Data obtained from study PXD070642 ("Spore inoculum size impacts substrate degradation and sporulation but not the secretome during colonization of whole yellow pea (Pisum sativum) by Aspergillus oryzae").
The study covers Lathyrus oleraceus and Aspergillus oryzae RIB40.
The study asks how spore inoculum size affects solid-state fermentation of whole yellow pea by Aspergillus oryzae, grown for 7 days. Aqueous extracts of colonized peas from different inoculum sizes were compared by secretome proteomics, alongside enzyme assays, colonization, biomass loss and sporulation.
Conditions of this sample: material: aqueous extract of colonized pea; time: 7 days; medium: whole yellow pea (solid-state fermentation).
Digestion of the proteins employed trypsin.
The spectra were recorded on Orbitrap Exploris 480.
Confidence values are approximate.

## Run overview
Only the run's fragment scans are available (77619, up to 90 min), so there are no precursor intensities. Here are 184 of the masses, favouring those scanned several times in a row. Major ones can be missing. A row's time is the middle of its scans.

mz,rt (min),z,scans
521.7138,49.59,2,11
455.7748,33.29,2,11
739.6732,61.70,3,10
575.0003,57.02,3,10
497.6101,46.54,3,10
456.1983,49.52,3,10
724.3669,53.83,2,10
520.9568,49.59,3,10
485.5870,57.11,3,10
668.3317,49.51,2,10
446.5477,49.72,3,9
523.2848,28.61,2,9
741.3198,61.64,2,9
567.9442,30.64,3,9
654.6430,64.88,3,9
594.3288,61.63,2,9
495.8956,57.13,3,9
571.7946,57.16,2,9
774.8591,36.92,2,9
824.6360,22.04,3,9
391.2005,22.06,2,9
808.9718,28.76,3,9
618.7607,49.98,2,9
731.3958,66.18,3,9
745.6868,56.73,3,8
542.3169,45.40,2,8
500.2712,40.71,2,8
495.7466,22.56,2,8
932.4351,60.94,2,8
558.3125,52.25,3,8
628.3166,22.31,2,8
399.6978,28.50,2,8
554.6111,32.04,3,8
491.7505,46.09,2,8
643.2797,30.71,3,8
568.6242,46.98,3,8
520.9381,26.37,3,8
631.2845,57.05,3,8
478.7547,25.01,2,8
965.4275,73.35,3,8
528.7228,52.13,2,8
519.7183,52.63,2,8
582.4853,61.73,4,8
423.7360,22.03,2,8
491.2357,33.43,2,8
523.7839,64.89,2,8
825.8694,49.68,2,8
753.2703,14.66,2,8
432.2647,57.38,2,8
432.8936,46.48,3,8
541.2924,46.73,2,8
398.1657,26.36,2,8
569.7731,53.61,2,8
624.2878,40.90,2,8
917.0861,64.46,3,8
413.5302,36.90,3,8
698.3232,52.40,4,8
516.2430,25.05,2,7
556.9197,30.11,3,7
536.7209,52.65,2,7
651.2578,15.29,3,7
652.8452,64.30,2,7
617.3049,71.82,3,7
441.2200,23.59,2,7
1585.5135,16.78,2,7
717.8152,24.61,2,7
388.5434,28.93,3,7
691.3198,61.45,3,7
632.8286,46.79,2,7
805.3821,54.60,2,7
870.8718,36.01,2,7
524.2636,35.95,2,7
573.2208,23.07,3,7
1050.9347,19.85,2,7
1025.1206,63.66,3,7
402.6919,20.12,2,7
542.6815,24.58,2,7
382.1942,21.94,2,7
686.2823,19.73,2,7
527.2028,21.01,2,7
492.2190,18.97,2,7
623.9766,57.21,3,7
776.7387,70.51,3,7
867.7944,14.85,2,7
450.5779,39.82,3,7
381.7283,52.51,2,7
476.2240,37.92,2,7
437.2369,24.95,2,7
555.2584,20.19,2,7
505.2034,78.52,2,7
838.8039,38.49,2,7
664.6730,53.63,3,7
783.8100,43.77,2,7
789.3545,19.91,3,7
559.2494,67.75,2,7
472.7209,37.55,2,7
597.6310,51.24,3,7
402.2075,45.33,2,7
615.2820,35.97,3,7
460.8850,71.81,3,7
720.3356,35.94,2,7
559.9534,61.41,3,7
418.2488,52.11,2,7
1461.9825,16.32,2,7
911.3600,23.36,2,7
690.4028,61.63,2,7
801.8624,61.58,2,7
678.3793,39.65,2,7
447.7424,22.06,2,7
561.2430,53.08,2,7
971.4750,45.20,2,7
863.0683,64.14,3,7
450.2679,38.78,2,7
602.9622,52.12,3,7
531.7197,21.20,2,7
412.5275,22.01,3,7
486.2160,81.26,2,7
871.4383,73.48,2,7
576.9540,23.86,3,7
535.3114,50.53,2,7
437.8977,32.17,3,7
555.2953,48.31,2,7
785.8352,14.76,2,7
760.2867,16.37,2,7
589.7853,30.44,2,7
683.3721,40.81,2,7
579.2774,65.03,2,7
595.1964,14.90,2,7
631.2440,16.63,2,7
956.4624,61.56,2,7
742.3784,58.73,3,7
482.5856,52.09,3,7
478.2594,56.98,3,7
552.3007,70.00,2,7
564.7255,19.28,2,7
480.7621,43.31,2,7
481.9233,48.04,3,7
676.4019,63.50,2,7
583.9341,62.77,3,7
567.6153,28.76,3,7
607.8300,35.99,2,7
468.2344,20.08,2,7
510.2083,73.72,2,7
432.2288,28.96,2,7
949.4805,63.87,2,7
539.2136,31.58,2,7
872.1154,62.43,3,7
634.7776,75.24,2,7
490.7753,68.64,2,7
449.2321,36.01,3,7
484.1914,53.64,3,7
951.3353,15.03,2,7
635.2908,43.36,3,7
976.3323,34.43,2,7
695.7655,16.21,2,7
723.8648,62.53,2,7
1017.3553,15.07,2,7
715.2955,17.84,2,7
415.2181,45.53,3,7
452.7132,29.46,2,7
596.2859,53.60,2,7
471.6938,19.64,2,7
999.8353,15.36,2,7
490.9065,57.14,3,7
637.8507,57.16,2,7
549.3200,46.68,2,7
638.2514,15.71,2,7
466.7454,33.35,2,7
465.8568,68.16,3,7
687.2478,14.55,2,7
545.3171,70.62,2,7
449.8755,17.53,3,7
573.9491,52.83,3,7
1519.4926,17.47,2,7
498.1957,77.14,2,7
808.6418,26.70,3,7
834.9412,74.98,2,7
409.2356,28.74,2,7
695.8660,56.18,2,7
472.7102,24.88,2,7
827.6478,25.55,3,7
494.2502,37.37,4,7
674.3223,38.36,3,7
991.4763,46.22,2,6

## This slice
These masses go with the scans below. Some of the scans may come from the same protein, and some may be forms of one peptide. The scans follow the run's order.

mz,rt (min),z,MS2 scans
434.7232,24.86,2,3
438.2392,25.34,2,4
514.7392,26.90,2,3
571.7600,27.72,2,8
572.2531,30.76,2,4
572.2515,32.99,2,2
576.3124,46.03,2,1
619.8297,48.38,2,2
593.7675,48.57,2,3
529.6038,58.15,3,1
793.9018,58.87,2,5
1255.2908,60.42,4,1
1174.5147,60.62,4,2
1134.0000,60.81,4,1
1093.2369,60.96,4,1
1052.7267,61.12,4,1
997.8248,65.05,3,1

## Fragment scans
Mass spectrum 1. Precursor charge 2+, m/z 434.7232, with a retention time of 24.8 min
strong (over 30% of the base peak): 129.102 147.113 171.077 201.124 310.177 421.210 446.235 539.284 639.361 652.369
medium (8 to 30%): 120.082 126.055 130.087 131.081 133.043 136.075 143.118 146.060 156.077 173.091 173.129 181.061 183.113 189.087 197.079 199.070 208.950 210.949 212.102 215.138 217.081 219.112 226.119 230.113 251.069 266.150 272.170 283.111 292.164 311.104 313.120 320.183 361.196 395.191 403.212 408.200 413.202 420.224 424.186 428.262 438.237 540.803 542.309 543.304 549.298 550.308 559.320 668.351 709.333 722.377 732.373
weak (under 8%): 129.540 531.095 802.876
Marked peaks: 129.102: y1-H2O; 130.087: y1-NH3; 136.075: Imm-Y; 147.113: y1; 189.087: a2; 199.070: b2-H2O; 217.081: b2; 292.164: y2-H2O; 310.177: y2; 361.196: y6-H2O++; 413.202: b4-H2O; 420.224: y3-H2O; 421.210: y3-NH3; 438.237: y3; 539.284: y4; 652.369: y5; 722.377: y6-NH3
Peptide: ESLTQYK
Chance of being right: 99%
Other possibilities: nothing close

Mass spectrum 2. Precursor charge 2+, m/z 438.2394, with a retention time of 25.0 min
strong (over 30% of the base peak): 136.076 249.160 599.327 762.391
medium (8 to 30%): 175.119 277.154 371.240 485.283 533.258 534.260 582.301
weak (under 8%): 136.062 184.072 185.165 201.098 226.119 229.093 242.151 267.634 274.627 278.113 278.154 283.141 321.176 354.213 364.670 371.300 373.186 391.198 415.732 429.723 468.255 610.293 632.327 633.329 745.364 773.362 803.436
Marked peaks: 136.076: Imm-Y; 175.119: y1; 201.098: NN-CO internal; 229.093: NN internal; 249.160: a2; 277.154: b2; 278.113: YN internal; 354.213: y3-NH3; 371.240: y3; 373.186: b3-H2O; 391.198: b3; 429.723: precursor-NH3++; 468.255: y4-NH3; 485.283: y4; 582.301: y5-NH3; 599.327: y5; 745.364: y6-NH3; 762.391: y6
Peptide: LYNNPVR
Chance of being right: 99%
Other possibilities: nothing close

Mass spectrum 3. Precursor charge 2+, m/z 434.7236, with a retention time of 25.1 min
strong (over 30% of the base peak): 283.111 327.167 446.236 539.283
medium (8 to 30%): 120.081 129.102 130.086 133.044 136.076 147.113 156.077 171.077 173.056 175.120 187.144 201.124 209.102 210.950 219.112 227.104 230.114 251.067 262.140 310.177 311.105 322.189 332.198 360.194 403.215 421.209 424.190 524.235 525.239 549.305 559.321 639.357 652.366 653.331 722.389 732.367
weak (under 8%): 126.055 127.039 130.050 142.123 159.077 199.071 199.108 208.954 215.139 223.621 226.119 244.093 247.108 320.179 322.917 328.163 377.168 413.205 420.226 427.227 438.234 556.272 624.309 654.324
Same precursor as scan 1 and at about the same time. Recurring here: that scan's y1, y2, y3, y4 and y5.
Marked peaks: 129.102: y1-H2O; 130.086: y1-NH3; 136.076: Imm-Y; 147.113: y1; 199.071: b2-H2O; 310.177: y2; 413.205: b4-H2O; 420.226: y3-H2O; 421.209: y3-NH3; 438.234: y3; 539.283: y4; 652.366: y5
Peptide: ESLTQYK
Chance of being right: 99%
Other possibilities: nothing close

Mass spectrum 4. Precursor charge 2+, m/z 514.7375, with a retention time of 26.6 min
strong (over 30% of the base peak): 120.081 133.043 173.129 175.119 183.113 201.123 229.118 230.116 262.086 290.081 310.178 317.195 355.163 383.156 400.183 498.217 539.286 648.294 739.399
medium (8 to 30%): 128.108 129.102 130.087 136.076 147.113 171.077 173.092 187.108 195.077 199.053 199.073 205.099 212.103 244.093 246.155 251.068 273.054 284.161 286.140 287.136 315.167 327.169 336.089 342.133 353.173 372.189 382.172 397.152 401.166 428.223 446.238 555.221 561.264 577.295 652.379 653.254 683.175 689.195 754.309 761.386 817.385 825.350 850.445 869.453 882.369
Relative to scan 3, this peptide measures about 160.03 Da heavier. Recurring here: that scan's y1, y2 and y4.
Marked peaks: 129.102: y1-H2O; 130.087: y1-NH3; 133.043: a1; 136.076: Imm-Y; 147.113: y1; 262.086: a2; 290.081: b2; 310.178: y2; 539.286: y4; 739.399: y6; 850.445: y7-H2O; 882.369: b7
Peptide: C(cam)ESLTQYK
Chance of being right: 99%
Other possibilities: nothing close

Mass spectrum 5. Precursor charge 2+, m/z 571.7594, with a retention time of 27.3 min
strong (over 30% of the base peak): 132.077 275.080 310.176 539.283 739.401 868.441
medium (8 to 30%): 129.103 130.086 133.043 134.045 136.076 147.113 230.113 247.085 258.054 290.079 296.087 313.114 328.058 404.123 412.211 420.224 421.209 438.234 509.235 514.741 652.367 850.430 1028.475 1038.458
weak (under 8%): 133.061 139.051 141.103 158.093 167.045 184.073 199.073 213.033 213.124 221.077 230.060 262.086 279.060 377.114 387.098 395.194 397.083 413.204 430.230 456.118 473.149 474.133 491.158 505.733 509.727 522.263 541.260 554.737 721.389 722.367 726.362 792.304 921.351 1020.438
Against scan 4, this peptide measures about 114.04 Da heavier. Shared peaks include scan 4's y1, y2, y4 and y6. Shifted by that mass: that scan's b2 to 404.123 (b3 here).
Marked peaks: 129.103: y1-H2O; 130.086: y1-NH3; 133.043: Imm-C(cam); 136.076: Imm-Y; 147.113: y1; 230.113: TQ internal; 247.085: a2; 258.054: b2-NH3; 262.086: C(cam)E-CO internal; 275.080: b2; 290.079: C(cam)E internal; 310.176: y2; 377.114: C(cam)ES internal; 387.098: b3-NH3; 404.123: b3; 420.224: y3-H2O; 421.209: y3-NH3; 430.230: SLTQ internal; 438.234: y3; 473.149: b4-H2O; 474.133: b4-NH3; 491.158: b4; 505.733: y8-H2O++; 514.741: y8++; 539.283: y4; 652.367: y5; 721.389: y6-H2O; 722.367: y6-NH3; 739.401: y6; 850.430: y7-H2O; 868.441: y7; 1028.475: y8
Peptide: NC(cam)ESLTQYK
Chance of being right: 99%
Other possibilities: nothing close

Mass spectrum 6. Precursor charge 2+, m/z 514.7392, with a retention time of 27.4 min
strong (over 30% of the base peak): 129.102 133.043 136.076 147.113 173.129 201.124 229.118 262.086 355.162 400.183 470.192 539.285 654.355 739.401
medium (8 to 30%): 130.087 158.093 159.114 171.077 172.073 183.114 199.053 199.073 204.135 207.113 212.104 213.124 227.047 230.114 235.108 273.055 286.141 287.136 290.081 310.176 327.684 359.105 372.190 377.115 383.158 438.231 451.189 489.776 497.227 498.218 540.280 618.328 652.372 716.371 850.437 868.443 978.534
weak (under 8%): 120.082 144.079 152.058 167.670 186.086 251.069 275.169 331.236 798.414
Same precursor as scan 4. The peaks in common include that scan's b2, y1, y2, y4 and y6.
Marked peaks: 129.102: y1-H2O; 130.087: y1-NH3; 133.043: a1; 136.076: Imm-Y; 147.113: y1; 262.086: a2; 290.081: b2; 310.176: y2; 359.105: b3-H2O; 377.115: b3; 438.231: y3; 539.285: y4; 652.372: y5; 739.401: y6; 850.437: y7-H2O; 868.443: y7
Peptide: C(cam)ESLTQYK
Chance of being right: 99%
Other possibilities: nothing close

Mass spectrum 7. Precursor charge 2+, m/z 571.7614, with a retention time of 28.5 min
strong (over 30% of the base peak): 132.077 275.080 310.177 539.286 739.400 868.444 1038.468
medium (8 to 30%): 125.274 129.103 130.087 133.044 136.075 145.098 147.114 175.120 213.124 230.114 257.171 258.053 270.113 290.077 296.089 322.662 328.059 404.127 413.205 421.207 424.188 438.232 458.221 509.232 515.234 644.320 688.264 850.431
The same precursor as scan 5. Shared peaks include that scan's b2, b3, y1, y2, y3, y4, y6 and y7.
Marked peaks: 129.103: y1-H2O; 130.087: y1-NH3; 133.044: Imm-C(cam); 136.075: Imm-Y; 147.114: y1; 230.114: TQ internal; 258.053: b2-NH3; 275.080: b2; 310.177: y2; 404.127: b3; 421.207: y3-NH3; 438.232: y3; 539.286: y4; 688.264: b6-NH3; 739.400: y6; 850.431: y7-H2O; 868.444: y7
Peptide: NC(cam)ESLTQYK
Chance of being right: 99%
Other possibilities: nothing close

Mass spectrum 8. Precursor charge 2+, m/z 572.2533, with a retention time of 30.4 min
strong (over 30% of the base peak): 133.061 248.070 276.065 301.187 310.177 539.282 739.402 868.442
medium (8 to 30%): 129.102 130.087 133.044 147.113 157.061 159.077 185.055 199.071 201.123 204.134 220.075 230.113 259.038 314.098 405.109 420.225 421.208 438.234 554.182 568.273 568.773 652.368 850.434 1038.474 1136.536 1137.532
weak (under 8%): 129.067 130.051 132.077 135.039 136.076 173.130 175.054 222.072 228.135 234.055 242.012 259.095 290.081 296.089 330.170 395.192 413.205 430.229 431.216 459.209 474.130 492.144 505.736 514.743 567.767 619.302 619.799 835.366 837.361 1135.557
Against scan 7, this peptide measures about 0.98 Da heavier. Recurring here: scan 7's y1, y2, y3, y4, y6 and y7. Shifted by that mass: scan 7's b2 to 276.065, b3 to 405.109.
Marked peaks: 129.102: y1-H2O; 130.087: y1-NH3; 133.044: Imm-C(cam); 136.076: Imm-Y; 147.113: y1; 173.130: SL-CO internal; 201.123: SL internal; 230.113: TQ internal; 248.070: a2; 259.038: b2-NH3; 276.065: b2; 290.081: C(cam)E internal; 310.177: y2; 405.109: b3; 420.225: y3-H2O; 421.208: y3-NH3; 430.229: SLTQ internal; 431.216: ESLT internal; 438.234: y3; 474.130: b4-H2O; 492.144: b4; 505.736: y8-H2O++; 514.743: y8++; 539.282: y4; 652.368: y5; 739.402: y6; 850.434: y7-H2O; 868.442: y7
Peptide: N(deam)C(cam)ESLTQYK
Chance of being right: 99%
Other possibilities: nothing close

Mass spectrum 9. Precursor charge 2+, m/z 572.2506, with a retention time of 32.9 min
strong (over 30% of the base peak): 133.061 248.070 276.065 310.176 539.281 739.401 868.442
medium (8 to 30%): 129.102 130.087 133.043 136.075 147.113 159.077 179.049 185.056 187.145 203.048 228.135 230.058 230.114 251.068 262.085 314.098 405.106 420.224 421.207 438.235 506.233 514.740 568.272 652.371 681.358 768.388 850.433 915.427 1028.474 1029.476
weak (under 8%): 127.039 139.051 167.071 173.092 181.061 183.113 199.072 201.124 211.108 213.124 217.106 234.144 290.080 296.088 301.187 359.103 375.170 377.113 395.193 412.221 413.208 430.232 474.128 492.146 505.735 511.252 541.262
The same precursor as scan 8, but 2 min later. Shared peaks include scan 8's y1, y2, y3, y4, y5, y6, y7 and y8++.
Marked peaks: 129.102: y1-H2O; 130.087: y1-NH3; 133.043: Imm-C(cam); 136.075: Imm-Y; 147.113: y1; 183.113: SL-H2O internal; 201.124: SL internal; 230.114: TQ internal; 248.070: a2; 262.085: C(cam)E-CO internal; 276.065: b2; 290.080: C(cam)E internal; 310.176: y2; 377.113: a3; 405.106: b3; 420.224: y3-H2O; 421.207: y3-NH3; 430.232: SLTQ internal; 438.235: y3; 474.128: b4-H2O; 505.735: y8-H2O++; 506.233: y8-H2O++ iso1; 514.740: y8++; 539.281: y4; 652.371: y5; 739.401: y6; 850.433: y7-H2O; 868.442: y7; 1028.474: y8; 1029.476: y8 iso1
Peptide: N(deam)C(cam)ESLTQYK
Chance of being right: 99%
Other possibilities: nothing close

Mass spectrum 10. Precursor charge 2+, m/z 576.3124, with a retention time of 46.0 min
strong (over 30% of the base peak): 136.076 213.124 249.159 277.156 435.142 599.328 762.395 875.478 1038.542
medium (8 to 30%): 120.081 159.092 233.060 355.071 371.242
Compared with scan 2, the neutral mass is about 276.15 Da heavier. Shared peaks include that scan's b2, y3, y5 and y6.
Marked peaks: 136.076: Imm-Y; 249.159: a2; 277.156: b2; 371.242: y3; 599.328: y5; 762.395: y6; 875.478: y7; 1038.542: y8
Peptide: IYLYNNPVR
Chance of being right: 99%
Other possibilities: nothing close

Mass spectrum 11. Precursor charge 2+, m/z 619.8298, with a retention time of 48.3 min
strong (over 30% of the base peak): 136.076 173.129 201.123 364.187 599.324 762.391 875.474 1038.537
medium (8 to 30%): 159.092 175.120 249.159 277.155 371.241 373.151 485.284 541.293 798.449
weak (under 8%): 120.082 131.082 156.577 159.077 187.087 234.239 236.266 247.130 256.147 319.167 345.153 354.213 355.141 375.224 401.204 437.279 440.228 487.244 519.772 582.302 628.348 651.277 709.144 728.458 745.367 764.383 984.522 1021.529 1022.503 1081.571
Compared with scan 10, the neutral mass is about 87.03 Da heavier. The peaks in common include scan 10's y3, y5, y6, y7 and y8. Shifted by that mass: scan 10's b2 to 364.187 (b3 here).
Marked peaks: 136.076: Imm-Y; 173.129: a2; 175.120: y1; 201.123: b2; 249.159: IY-CO internal; 277.155: IY internal; 354.213: y3-NH3; 364.187: b3; 371.241: y3; 485.284: y4; 519.772: y8++; 582.302: y5-NH3; 599.324: y5; 745.367: y6-NH3; 762.391: y6; 875.474: y7; 1038.537: y8
Peptide: SIYLYNNPVR
Chance of being right: 99%
Other possibilities: nothing close

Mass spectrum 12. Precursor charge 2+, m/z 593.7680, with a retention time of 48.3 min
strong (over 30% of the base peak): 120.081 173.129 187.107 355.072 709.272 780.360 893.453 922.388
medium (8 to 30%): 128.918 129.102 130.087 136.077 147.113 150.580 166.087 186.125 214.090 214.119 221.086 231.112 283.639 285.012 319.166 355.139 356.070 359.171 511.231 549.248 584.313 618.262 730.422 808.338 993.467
Marked peaks: 120.081: Imm-F; 136.077: Imm-Y; 166.087: y1; 355.139: b5++; 511.231: b8++; 549.248: b4; 709.272: b5; 808.338: b6; 922.388: b7
Peptide: RDYNC(cam)VNVF
Chance of being right: 98%
Other possibilities: nothing close

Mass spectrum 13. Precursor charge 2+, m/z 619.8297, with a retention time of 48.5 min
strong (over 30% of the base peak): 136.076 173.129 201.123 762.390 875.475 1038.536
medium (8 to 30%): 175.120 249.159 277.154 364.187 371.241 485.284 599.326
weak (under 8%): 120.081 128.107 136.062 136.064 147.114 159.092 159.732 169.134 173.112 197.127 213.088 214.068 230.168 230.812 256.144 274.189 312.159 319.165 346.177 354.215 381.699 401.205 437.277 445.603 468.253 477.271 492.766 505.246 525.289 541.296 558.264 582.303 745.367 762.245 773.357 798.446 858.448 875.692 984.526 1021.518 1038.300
Same precursor as scan 11 and at about the same time. Recurring here: scan 11's b3, y1, y3, y4, y5, y6, y7 and y8.
Marked peaks: 136.076: Imm-Y; 169.134: PV-CO internal; 173.129: a2; 175.120: y1; 197.127: PV internal; 201.123: b2; 249.159: IY-CO internal; 274.189: y2; 277.154: IY internal; 346.177: b3-H2O; 354.215: y3-NH3; 364.187: b3; 371.241: y3; 381.699: y6++; 468.253: y4-NH3; 477.271: b4; 485.284: y4; 582.303: y5-NH3; 599.326: y5; 745.367: y6-NH3; 762.390: y6; 858.448: y7-NH3; 875.475: y7; 1021.518: y8-NH3; 1038.536: y8
Peptide: SIYLYNNPVR
Chance of being right: 99%
Other possibilities: nothing close

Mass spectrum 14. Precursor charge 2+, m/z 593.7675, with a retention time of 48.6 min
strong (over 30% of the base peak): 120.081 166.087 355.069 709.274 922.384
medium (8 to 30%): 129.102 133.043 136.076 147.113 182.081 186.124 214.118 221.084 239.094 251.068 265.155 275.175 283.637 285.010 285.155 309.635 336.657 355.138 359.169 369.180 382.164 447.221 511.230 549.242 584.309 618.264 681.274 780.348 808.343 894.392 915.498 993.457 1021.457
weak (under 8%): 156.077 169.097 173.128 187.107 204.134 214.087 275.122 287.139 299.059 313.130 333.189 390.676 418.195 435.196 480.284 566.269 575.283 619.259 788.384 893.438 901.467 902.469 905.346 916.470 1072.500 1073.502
Same precursor as scan 12 and at about the same time. Shared peaks include that scan's b4, b5, b5++, b6, b7, b8++ and y1.
Marked peaks: 120.081: Imm-F; 133.043: Imm-C(cam); 136.076: Imm-Y; 166.087: y1; 186.124: VN-CO internal; 214.118: VN internal; 265.155: y2; 275.122: b4++; 355.138: b5++; 435.196: b3; 511.230: b8++; 549.242: b4; 681.274: a5; 709.274: b5; 780.348: a6; 808.343: b6; 894.392: a7; 922.384: b7; 993.457: a8; 1021.457: b8
Peptide: RDYNC(cam)VNVF
Chance of being right: 99%
Other possibilities: nothing close

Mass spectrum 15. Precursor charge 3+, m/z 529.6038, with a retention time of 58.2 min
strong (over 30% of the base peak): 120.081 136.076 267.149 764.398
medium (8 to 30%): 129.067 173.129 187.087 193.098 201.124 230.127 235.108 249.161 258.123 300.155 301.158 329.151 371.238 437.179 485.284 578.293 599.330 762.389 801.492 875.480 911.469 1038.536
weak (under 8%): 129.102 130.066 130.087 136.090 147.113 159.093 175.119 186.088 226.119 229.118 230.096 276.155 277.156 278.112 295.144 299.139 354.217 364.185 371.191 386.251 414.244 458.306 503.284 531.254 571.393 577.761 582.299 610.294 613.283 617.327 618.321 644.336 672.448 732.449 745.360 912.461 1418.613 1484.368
Compared with scan 11, this peptide measures about 348.14 Da heavier. The peaks in common include scan 11's y1, y3, y4, y5, y6, y7 and y8.
Marked peaks: 129.067: b2; 136.076: Imm-Y; 175.119: y1; 186.088: b3; 354.217: y3-NH3; 364.185: YSI internal; 371.238: y3; 485.284: y4; 531.254: b6-H2O; 582.299: y5-NH3; 599.330: y5; 745.360: y6-NH3; 762.389: y6; 875.480: y7; 1038.536: y8
Peptide: GAGYSIYLYNNPVR
Chance of being right: 99%
Other possibilities: nothing close

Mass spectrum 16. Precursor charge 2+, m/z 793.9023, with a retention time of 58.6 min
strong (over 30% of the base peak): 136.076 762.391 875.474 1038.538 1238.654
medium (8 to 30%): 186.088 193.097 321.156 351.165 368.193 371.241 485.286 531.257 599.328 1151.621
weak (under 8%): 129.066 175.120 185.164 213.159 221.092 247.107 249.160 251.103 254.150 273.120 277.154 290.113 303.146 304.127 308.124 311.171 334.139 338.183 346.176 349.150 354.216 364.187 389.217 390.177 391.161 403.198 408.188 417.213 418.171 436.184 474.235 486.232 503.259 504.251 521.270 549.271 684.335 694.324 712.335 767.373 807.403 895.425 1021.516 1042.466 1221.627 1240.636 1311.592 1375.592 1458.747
The same neutral mass as scan 15, at another charge and at about the same time. The peaks in common include scan 15's b3, y1, y3, y4, y5, y6, y7 and y8.
Marked peaks: 129.066: b2; 136.076: Imm-Y; 175.120: y1; 186.088: b3; 193.097: GY-CO internal; 221.092: GY internal; 249.160: IY-CO internal; 251.103: YS internal; 277.154: IY internal; 290.113: GYS-H2O internal; 308.124: GYS internal; 311.171: NPV internal; 321.156: a4; 346.176: YSI-H2O internal; 349.150: b4; 354.216: y3-NH3; 364.187: YSI internal; 371.241: y3; 408.188: a5; 418.171: b5-H2O; 436.184: b5; 485.286: y4; 521.270: a6; 531.257: b6-H2O; 549.271: b6; 599.328: y5; 684.335: a7; 694.324: b7-H2O; 712.335: b7; 762.391: y6; 807.403: b8-H2O; 875.474: y7; 1021.516: y8-NH3; 1038.538: y8; 1151.621: y9; 1221.627: y10-NH3; 1238.654: y10; 1458.747: y12
Peptide: GAGYSIYLYNNPVR
Chance of being right: 99%
Other possibilities: nothing close
Probable co-eluting peptide: VLADFM(ox)QSVQDYR, 2+, precursor 794.37. Ions: 213.159: b2; 338.183: y2; 767.373: y6; 895.425: y7; 1042.466: y8; 1375.592: y11

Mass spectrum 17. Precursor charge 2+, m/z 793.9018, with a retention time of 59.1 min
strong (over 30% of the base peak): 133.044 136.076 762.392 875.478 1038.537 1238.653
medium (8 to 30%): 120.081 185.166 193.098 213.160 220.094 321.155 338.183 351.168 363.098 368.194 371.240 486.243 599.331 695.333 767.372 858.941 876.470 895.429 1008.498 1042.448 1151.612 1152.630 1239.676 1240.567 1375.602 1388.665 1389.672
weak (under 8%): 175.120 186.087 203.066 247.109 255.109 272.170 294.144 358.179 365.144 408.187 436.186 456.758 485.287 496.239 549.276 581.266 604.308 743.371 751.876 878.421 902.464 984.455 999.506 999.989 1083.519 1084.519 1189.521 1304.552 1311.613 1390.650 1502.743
The same neutral mass as scan 15, in a different charge state. The peaks in common include scan 15's b3, y1, y3, y4, y5, y6, y7 and y8.
Marked peaks: 136.076: Imm-Y; 175.120: y1; 186.087: b3; 371.240: y3; 408.187: a5; 436.186: b5; 485.287: y4; 549.276: b6; 599.331: y5; 762.392: y6; 875.478: y7; 1038.537: y8; 1084.519: b10-H2O; 1151.612: y9; 1238.653: y10
Peptide: GAGYSIYLYNNPVR
Chance of being right: 99%
Other possibilities: nothing close

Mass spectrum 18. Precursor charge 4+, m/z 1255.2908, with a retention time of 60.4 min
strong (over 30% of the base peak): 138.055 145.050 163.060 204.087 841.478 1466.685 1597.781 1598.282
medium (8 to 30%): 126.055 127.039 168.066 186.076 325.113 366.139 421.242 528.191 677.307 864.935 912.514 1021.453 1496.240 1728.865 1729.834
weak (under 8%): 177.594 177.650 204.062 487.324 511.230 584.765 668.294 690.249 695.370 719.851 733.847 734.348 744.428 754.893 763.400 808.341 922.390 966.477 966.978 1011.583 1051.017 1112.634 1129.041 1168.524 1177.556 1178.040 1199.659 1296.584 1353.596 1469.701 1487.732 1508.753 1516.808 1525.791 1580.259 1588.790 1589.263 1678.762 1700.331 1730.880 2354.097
Marked peaks: 138.055: HexNAc fragment oxonium; 168.066: HexNAc-2H2O oxonium; 186.076: HexNAc-H2O oxonium; 204.087: HexNAc oxonium; 366.139: HexHexNAc oxonium; 421.242: y8++; 487.324: y4; 511.230: b8++; 528.191: Hex2HexNAc oxonium; 584.765: b9++; 668.294: b11-H2O++; 677.307: b11++; 733.847: b12++; 734.348: b12++ iso1; 744.428: y7; 754.893: y15-NH3++; 763.400: y15++; 808.341: b6; 841.478: y8; 912.514: y9; 922.390: b7; 1011.583: y10; 1021.453: b8; 1112.634: y11; 1168.524: b9; 1199.659: y12; 1296.584: b10; 1353.596: b11; 1466.685: b12; 1496.240: Y0++; 1508.753: y15-NH3; 1525.791: y15; 1597.781: Y1++; 1598.282: Y1++ iso1; 1678.762: b14
Peptide: RDYNC(cam)VNVFQGIPDN(HexNAc2Hex10)STVAPGAEINIK
Chance of being right: 90%
Other possibilities: nothing close

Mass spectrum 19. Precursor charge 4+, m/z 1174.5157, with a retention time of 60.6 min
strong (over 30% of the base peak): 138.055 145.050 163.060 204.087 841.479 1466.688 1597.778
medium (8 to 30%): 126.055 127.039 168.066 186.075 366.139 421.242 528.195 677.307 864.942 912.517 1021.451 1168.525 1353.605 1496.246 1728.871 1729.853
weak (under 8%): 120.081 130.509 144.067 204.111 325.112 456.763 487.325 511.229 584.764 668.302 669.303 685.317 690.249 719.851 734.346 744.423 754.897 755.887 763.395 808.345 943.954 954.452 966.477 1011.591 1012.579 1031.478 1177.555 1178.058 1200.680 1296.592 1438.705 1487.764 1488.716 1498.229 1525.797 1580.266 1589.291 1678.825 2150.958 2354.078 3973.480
Marked peaks: 120.081: Imm-F; 138.055: HexNAc fragment oxonium; 144.067: HexNAc fragment oxonium; 168.066: HexNAc-2H2O oxonium; 186.075: HexNAc-H2O oxonium; 204.087: HexNAc oxonium; 366.139: HexHexNAc oxonium; 421.242: y8++; 456.763: y9++; 487.325: y4; 511.229: b8++; 528.195: Hex2HexNAc oxonium; 584.764: b9++; 668.302: b11-H2O++; 677.307: b11++; 744.423: y7; 754.897: y15-NH3++; 763.395: y15++; 808.345: b6; 841.479: y8; 912.517: y9; 1011.591: y10; 1021.451: b8; 1031.478: b18-H2O++; 1168.525: b9; 1296.592: b10; 1353.605: b11; 1466.688: b12; 1496.246: Y0++; 1525.797: y15; 1597.778: Y1++
Peptide: RDYNC(cam)VNVFQGIPDN(HexNAc2Hex8)STVAPGAEINIK selected as M+1
Chance of being right: 90%
Other possibilities: nothing close

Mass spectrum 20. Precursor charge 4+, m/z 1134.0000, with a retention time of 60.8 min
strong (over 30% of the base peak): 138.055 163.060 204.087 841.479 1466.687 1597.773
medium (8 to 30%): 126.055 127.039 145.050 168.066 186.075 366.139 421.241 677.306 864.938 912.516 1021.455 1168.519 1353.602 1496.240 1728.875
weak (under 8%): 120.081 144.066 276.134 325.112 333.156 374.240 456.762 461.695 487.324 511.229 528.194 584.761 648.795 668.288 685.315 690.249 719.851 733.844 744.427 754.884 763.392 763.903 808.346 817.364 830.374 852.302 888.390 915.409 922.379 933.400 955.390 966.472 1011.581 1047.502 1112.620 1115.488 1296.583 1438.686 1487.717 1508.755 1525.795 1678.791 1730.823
Marked peaks: 120.081: Imm-F; 138.055: HexNAc fragment oxonium; 144.066: HexNAc fragment oxonium; 168.066: HexNAc-2H2O oxonium; 186.075: HexNAc-H2O oxonium; 204.087: HexNAc oxonium; 276.134: FQ internal; 333.156: FQG internal; 366.139: HexHexNAc oxonium; 374.240: y3; 421.241: y8++; 456.762: y9++; 461.695: b7++; 487.324: y4; 511.229: b8++; 528.194: Hex2HexNAc oxonium; 584.761: b9++; 648.795: b10++; 677.306: b11++; 733.844: b12++; 744.427: y7; 754.884: y15-NH3++; 763.392: y15++; 808.346: b6; 841.479: y8; 888.390: b15-NH3++; 912.516: y9; 922.379: b7; 1011.581: y10; 1021.455: b8; 1112.620: y11; 1168.519: b9; 1296.583: b10; 1353.602: b11; 1438.686: a12; 1466.687: b12; 1496.240: Y0++; 1508.755: y15-NH3; 1525.795: y15; 1597.773: Y1++; 1678.791: b14
Peptide: RDYNC(cam)VNVFQGIPDN(HexNAc2Hex7)STVAPGAEINIK selected as M+1
Chance of being right: 90%
Other possibilities: nothing close

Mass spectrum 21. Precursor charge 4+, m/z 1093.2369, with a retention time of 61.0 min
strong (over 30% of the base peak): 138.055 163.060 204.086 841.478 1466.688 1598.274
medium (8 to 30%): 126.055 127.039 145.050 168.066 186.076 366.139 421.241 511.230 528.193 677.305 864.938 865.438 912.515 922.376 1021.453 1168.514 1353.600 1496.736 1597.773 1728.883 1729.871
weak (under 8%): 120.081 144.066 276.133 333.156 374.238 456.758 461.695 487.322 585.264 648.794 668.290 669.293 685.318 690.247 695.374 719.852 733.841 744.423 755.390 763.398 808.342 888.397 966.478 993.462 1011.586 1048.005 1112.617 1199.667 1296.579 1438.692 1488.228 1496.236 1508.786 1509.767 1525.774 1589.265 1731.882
Marked peaks: 120.081: Imm-F; 138.055: HexNAc fragment oxonium; 144.066: HexNAc fragment oxonium; 168.066: HexNAc-2H2O oxonium; 186.076: HexNAc-H2O oxonium; 204.086: HexNAc oxonium; 276.133: FQ internal; 333.156: FQG internal; 366.139: HexHexNAc oxonium; 374.238: y3; 421.241: y8++; 456.758: y9++; 461.695: b7++; 487.322: y4; 511.230: b8++; 528.193: Hex2HexNAc oxonium; 648.794: b10++; 668.290: b11-H2O++; 677.305: b11++; 733.841: b12++; 744.423: y7; 763.398: y15++; 808.342: b6; 841.478: y8; 888.397: b15-NH3++; 912.515: y9; 922.376: b7; 993.462: a8; 1011.586: y10; 1021.453: b8; 1112.617: y11; 1168.514: b9; 1199.667: y12; 1296.579: b10; 1353.600: b11; 1438.692: a12; 1466.688: b12; 1496.236: Y0++; 1496.736: Y0++ iso1; 1525.774: y15; 1597.773: Y1++; 1598.274: Y1++ iso1
Peptide: RDYNC(cam)VNVFQGIPDN(HexNAc2Hex6)STVAPGAEINIK
Chance of being right: 90%
Other possibilities: nothing close

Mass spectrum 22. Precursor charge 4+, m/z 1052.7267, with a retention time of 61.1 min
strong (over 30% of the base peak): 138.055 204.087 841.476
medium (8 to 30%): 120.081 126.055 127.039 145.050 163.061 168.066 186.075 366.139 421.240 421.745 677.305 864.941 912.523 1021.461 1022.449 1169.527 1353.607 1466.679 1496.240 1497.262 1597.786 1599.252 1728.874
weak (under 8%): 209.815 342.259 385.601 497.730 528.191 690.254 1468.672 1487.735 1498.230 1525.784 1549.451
Marked peaks: no ion series assigned
Peptide: unknown

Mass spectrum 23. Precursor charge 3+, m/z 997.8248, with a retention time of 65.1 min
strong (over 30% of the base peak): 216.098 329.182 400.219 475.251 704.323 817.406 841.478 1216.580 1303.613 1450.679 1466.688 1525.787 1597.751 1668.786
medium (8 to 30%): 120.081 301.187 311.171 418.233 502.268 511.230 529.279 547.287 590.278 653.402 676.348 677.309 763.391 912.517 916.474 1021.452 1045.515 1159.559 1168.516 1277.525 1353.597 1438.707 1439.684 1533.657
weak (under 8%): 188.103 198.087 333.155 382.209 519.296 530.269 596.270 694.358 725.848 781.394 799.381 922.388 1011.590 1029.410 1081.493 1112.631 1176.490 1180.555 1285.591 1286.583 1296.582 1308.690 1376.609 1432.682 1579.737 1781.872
Against scan 14, this peptide measures about 1804.93 Da heavier. Recurring here: that scan's b7, b8 and b8++.
Marked peaks: 120.081: Imm-F; 333.155: FQG internal; 511.230: b8++; 677.309: b11++; 763.391: y15++; 841.478: y8; 912.517: y9; 922.388: b7; 1011.590: y10; 1021.452: b8; 1112.631: y11; 1168.516: b9; 1296.582: b10; 1353.597: b11; 1466.688: b12; 1525.787: y15
Peptide: RDYNC(cam)VNVFQGIPDNSTVAPGAEINIK
Chance of being right: 90%
Other possibilities: nothing close

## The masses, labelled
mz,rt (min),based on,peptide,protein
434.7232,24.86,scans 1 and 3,ESLTQYK,"DNA, SC012 (Q2UC76)"
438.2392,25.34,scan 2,LYNNPVR,"DNA, SC012 (Q2UC76)"
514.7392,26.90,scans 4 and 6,C(cam)ESLTQYK,"DNA, SC012 (Q2UC76)"
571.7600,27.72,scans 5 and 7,NC(cam)ESLTQYK,"DNA, SC012 (Q2UC76)"
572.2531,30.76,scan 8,N(deam)C(cam)ESLTQYK,"DNA, SC012 (Q2UC76)"
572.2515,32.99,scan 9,N(deam)C(cam)ESLTQYK,"DNA, SC012 (Q2UC76)"
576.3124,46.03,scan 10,IYLYNNPVR,"DNA, SC012 (Q2UC76)"
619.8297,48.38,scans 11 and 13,SIYLYNNPVR,"DNA, SC012 (Q2UC76)"
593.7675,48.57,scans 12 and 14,RDYNC(cam)VNVF,"DNA, SC012 (Q2UC76)"
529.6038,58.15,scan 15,GAGYSIYLYNNPVR,"DNA, SC012 (Q2UC76)"
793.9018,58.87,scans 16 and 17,GAGYSIYLYNNPVR,"DNA, SC012 (Q2UC76)"
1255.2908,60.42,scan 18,RDYNC(cam)VNVFQGIPDN(HexNAc2Hex10)STVAPGAEINIK,"DNA, SC012 (Q2UC76)"
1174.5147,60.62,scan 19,RDYNC(cam)VNVFQGIPDN(HexNAc2Hex8)STVAPGAEINIK selected as M+1,"DNA, SC012 (Q2UC76)"
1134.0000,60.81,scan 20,RDYNC(cam)VNVFQGIPDN(HexNAc2Hex7)STVAPGAEINIK selected as M+1,"DNA, SC012 (Q2UC76)"
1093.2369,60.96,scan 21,RDYNC(cam)VNVFQGIPDN(HexNAc2Hex6)STVAPGAEINIK,"DNA, SC012 (Q2UC76)"
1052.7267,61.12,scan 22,not assigned,-
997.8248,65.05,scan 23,RDYNC(cam)VNVFQGIPDNSTVAPGAEINIK,"DNA, SC012 (Q2UC76)"

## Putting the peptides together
- Scans 1, 2, 3, 4, 5, 6, 7, 8, 9, 10, 11, 12, 13, 14, 15, 16, 17, 18, 19, 20, 21 and 23: 9 peptides of DNA, SC012 (AO090012000708, Q2UC76). These scans cover residues 28-54 and 61-83 of its 154 residues.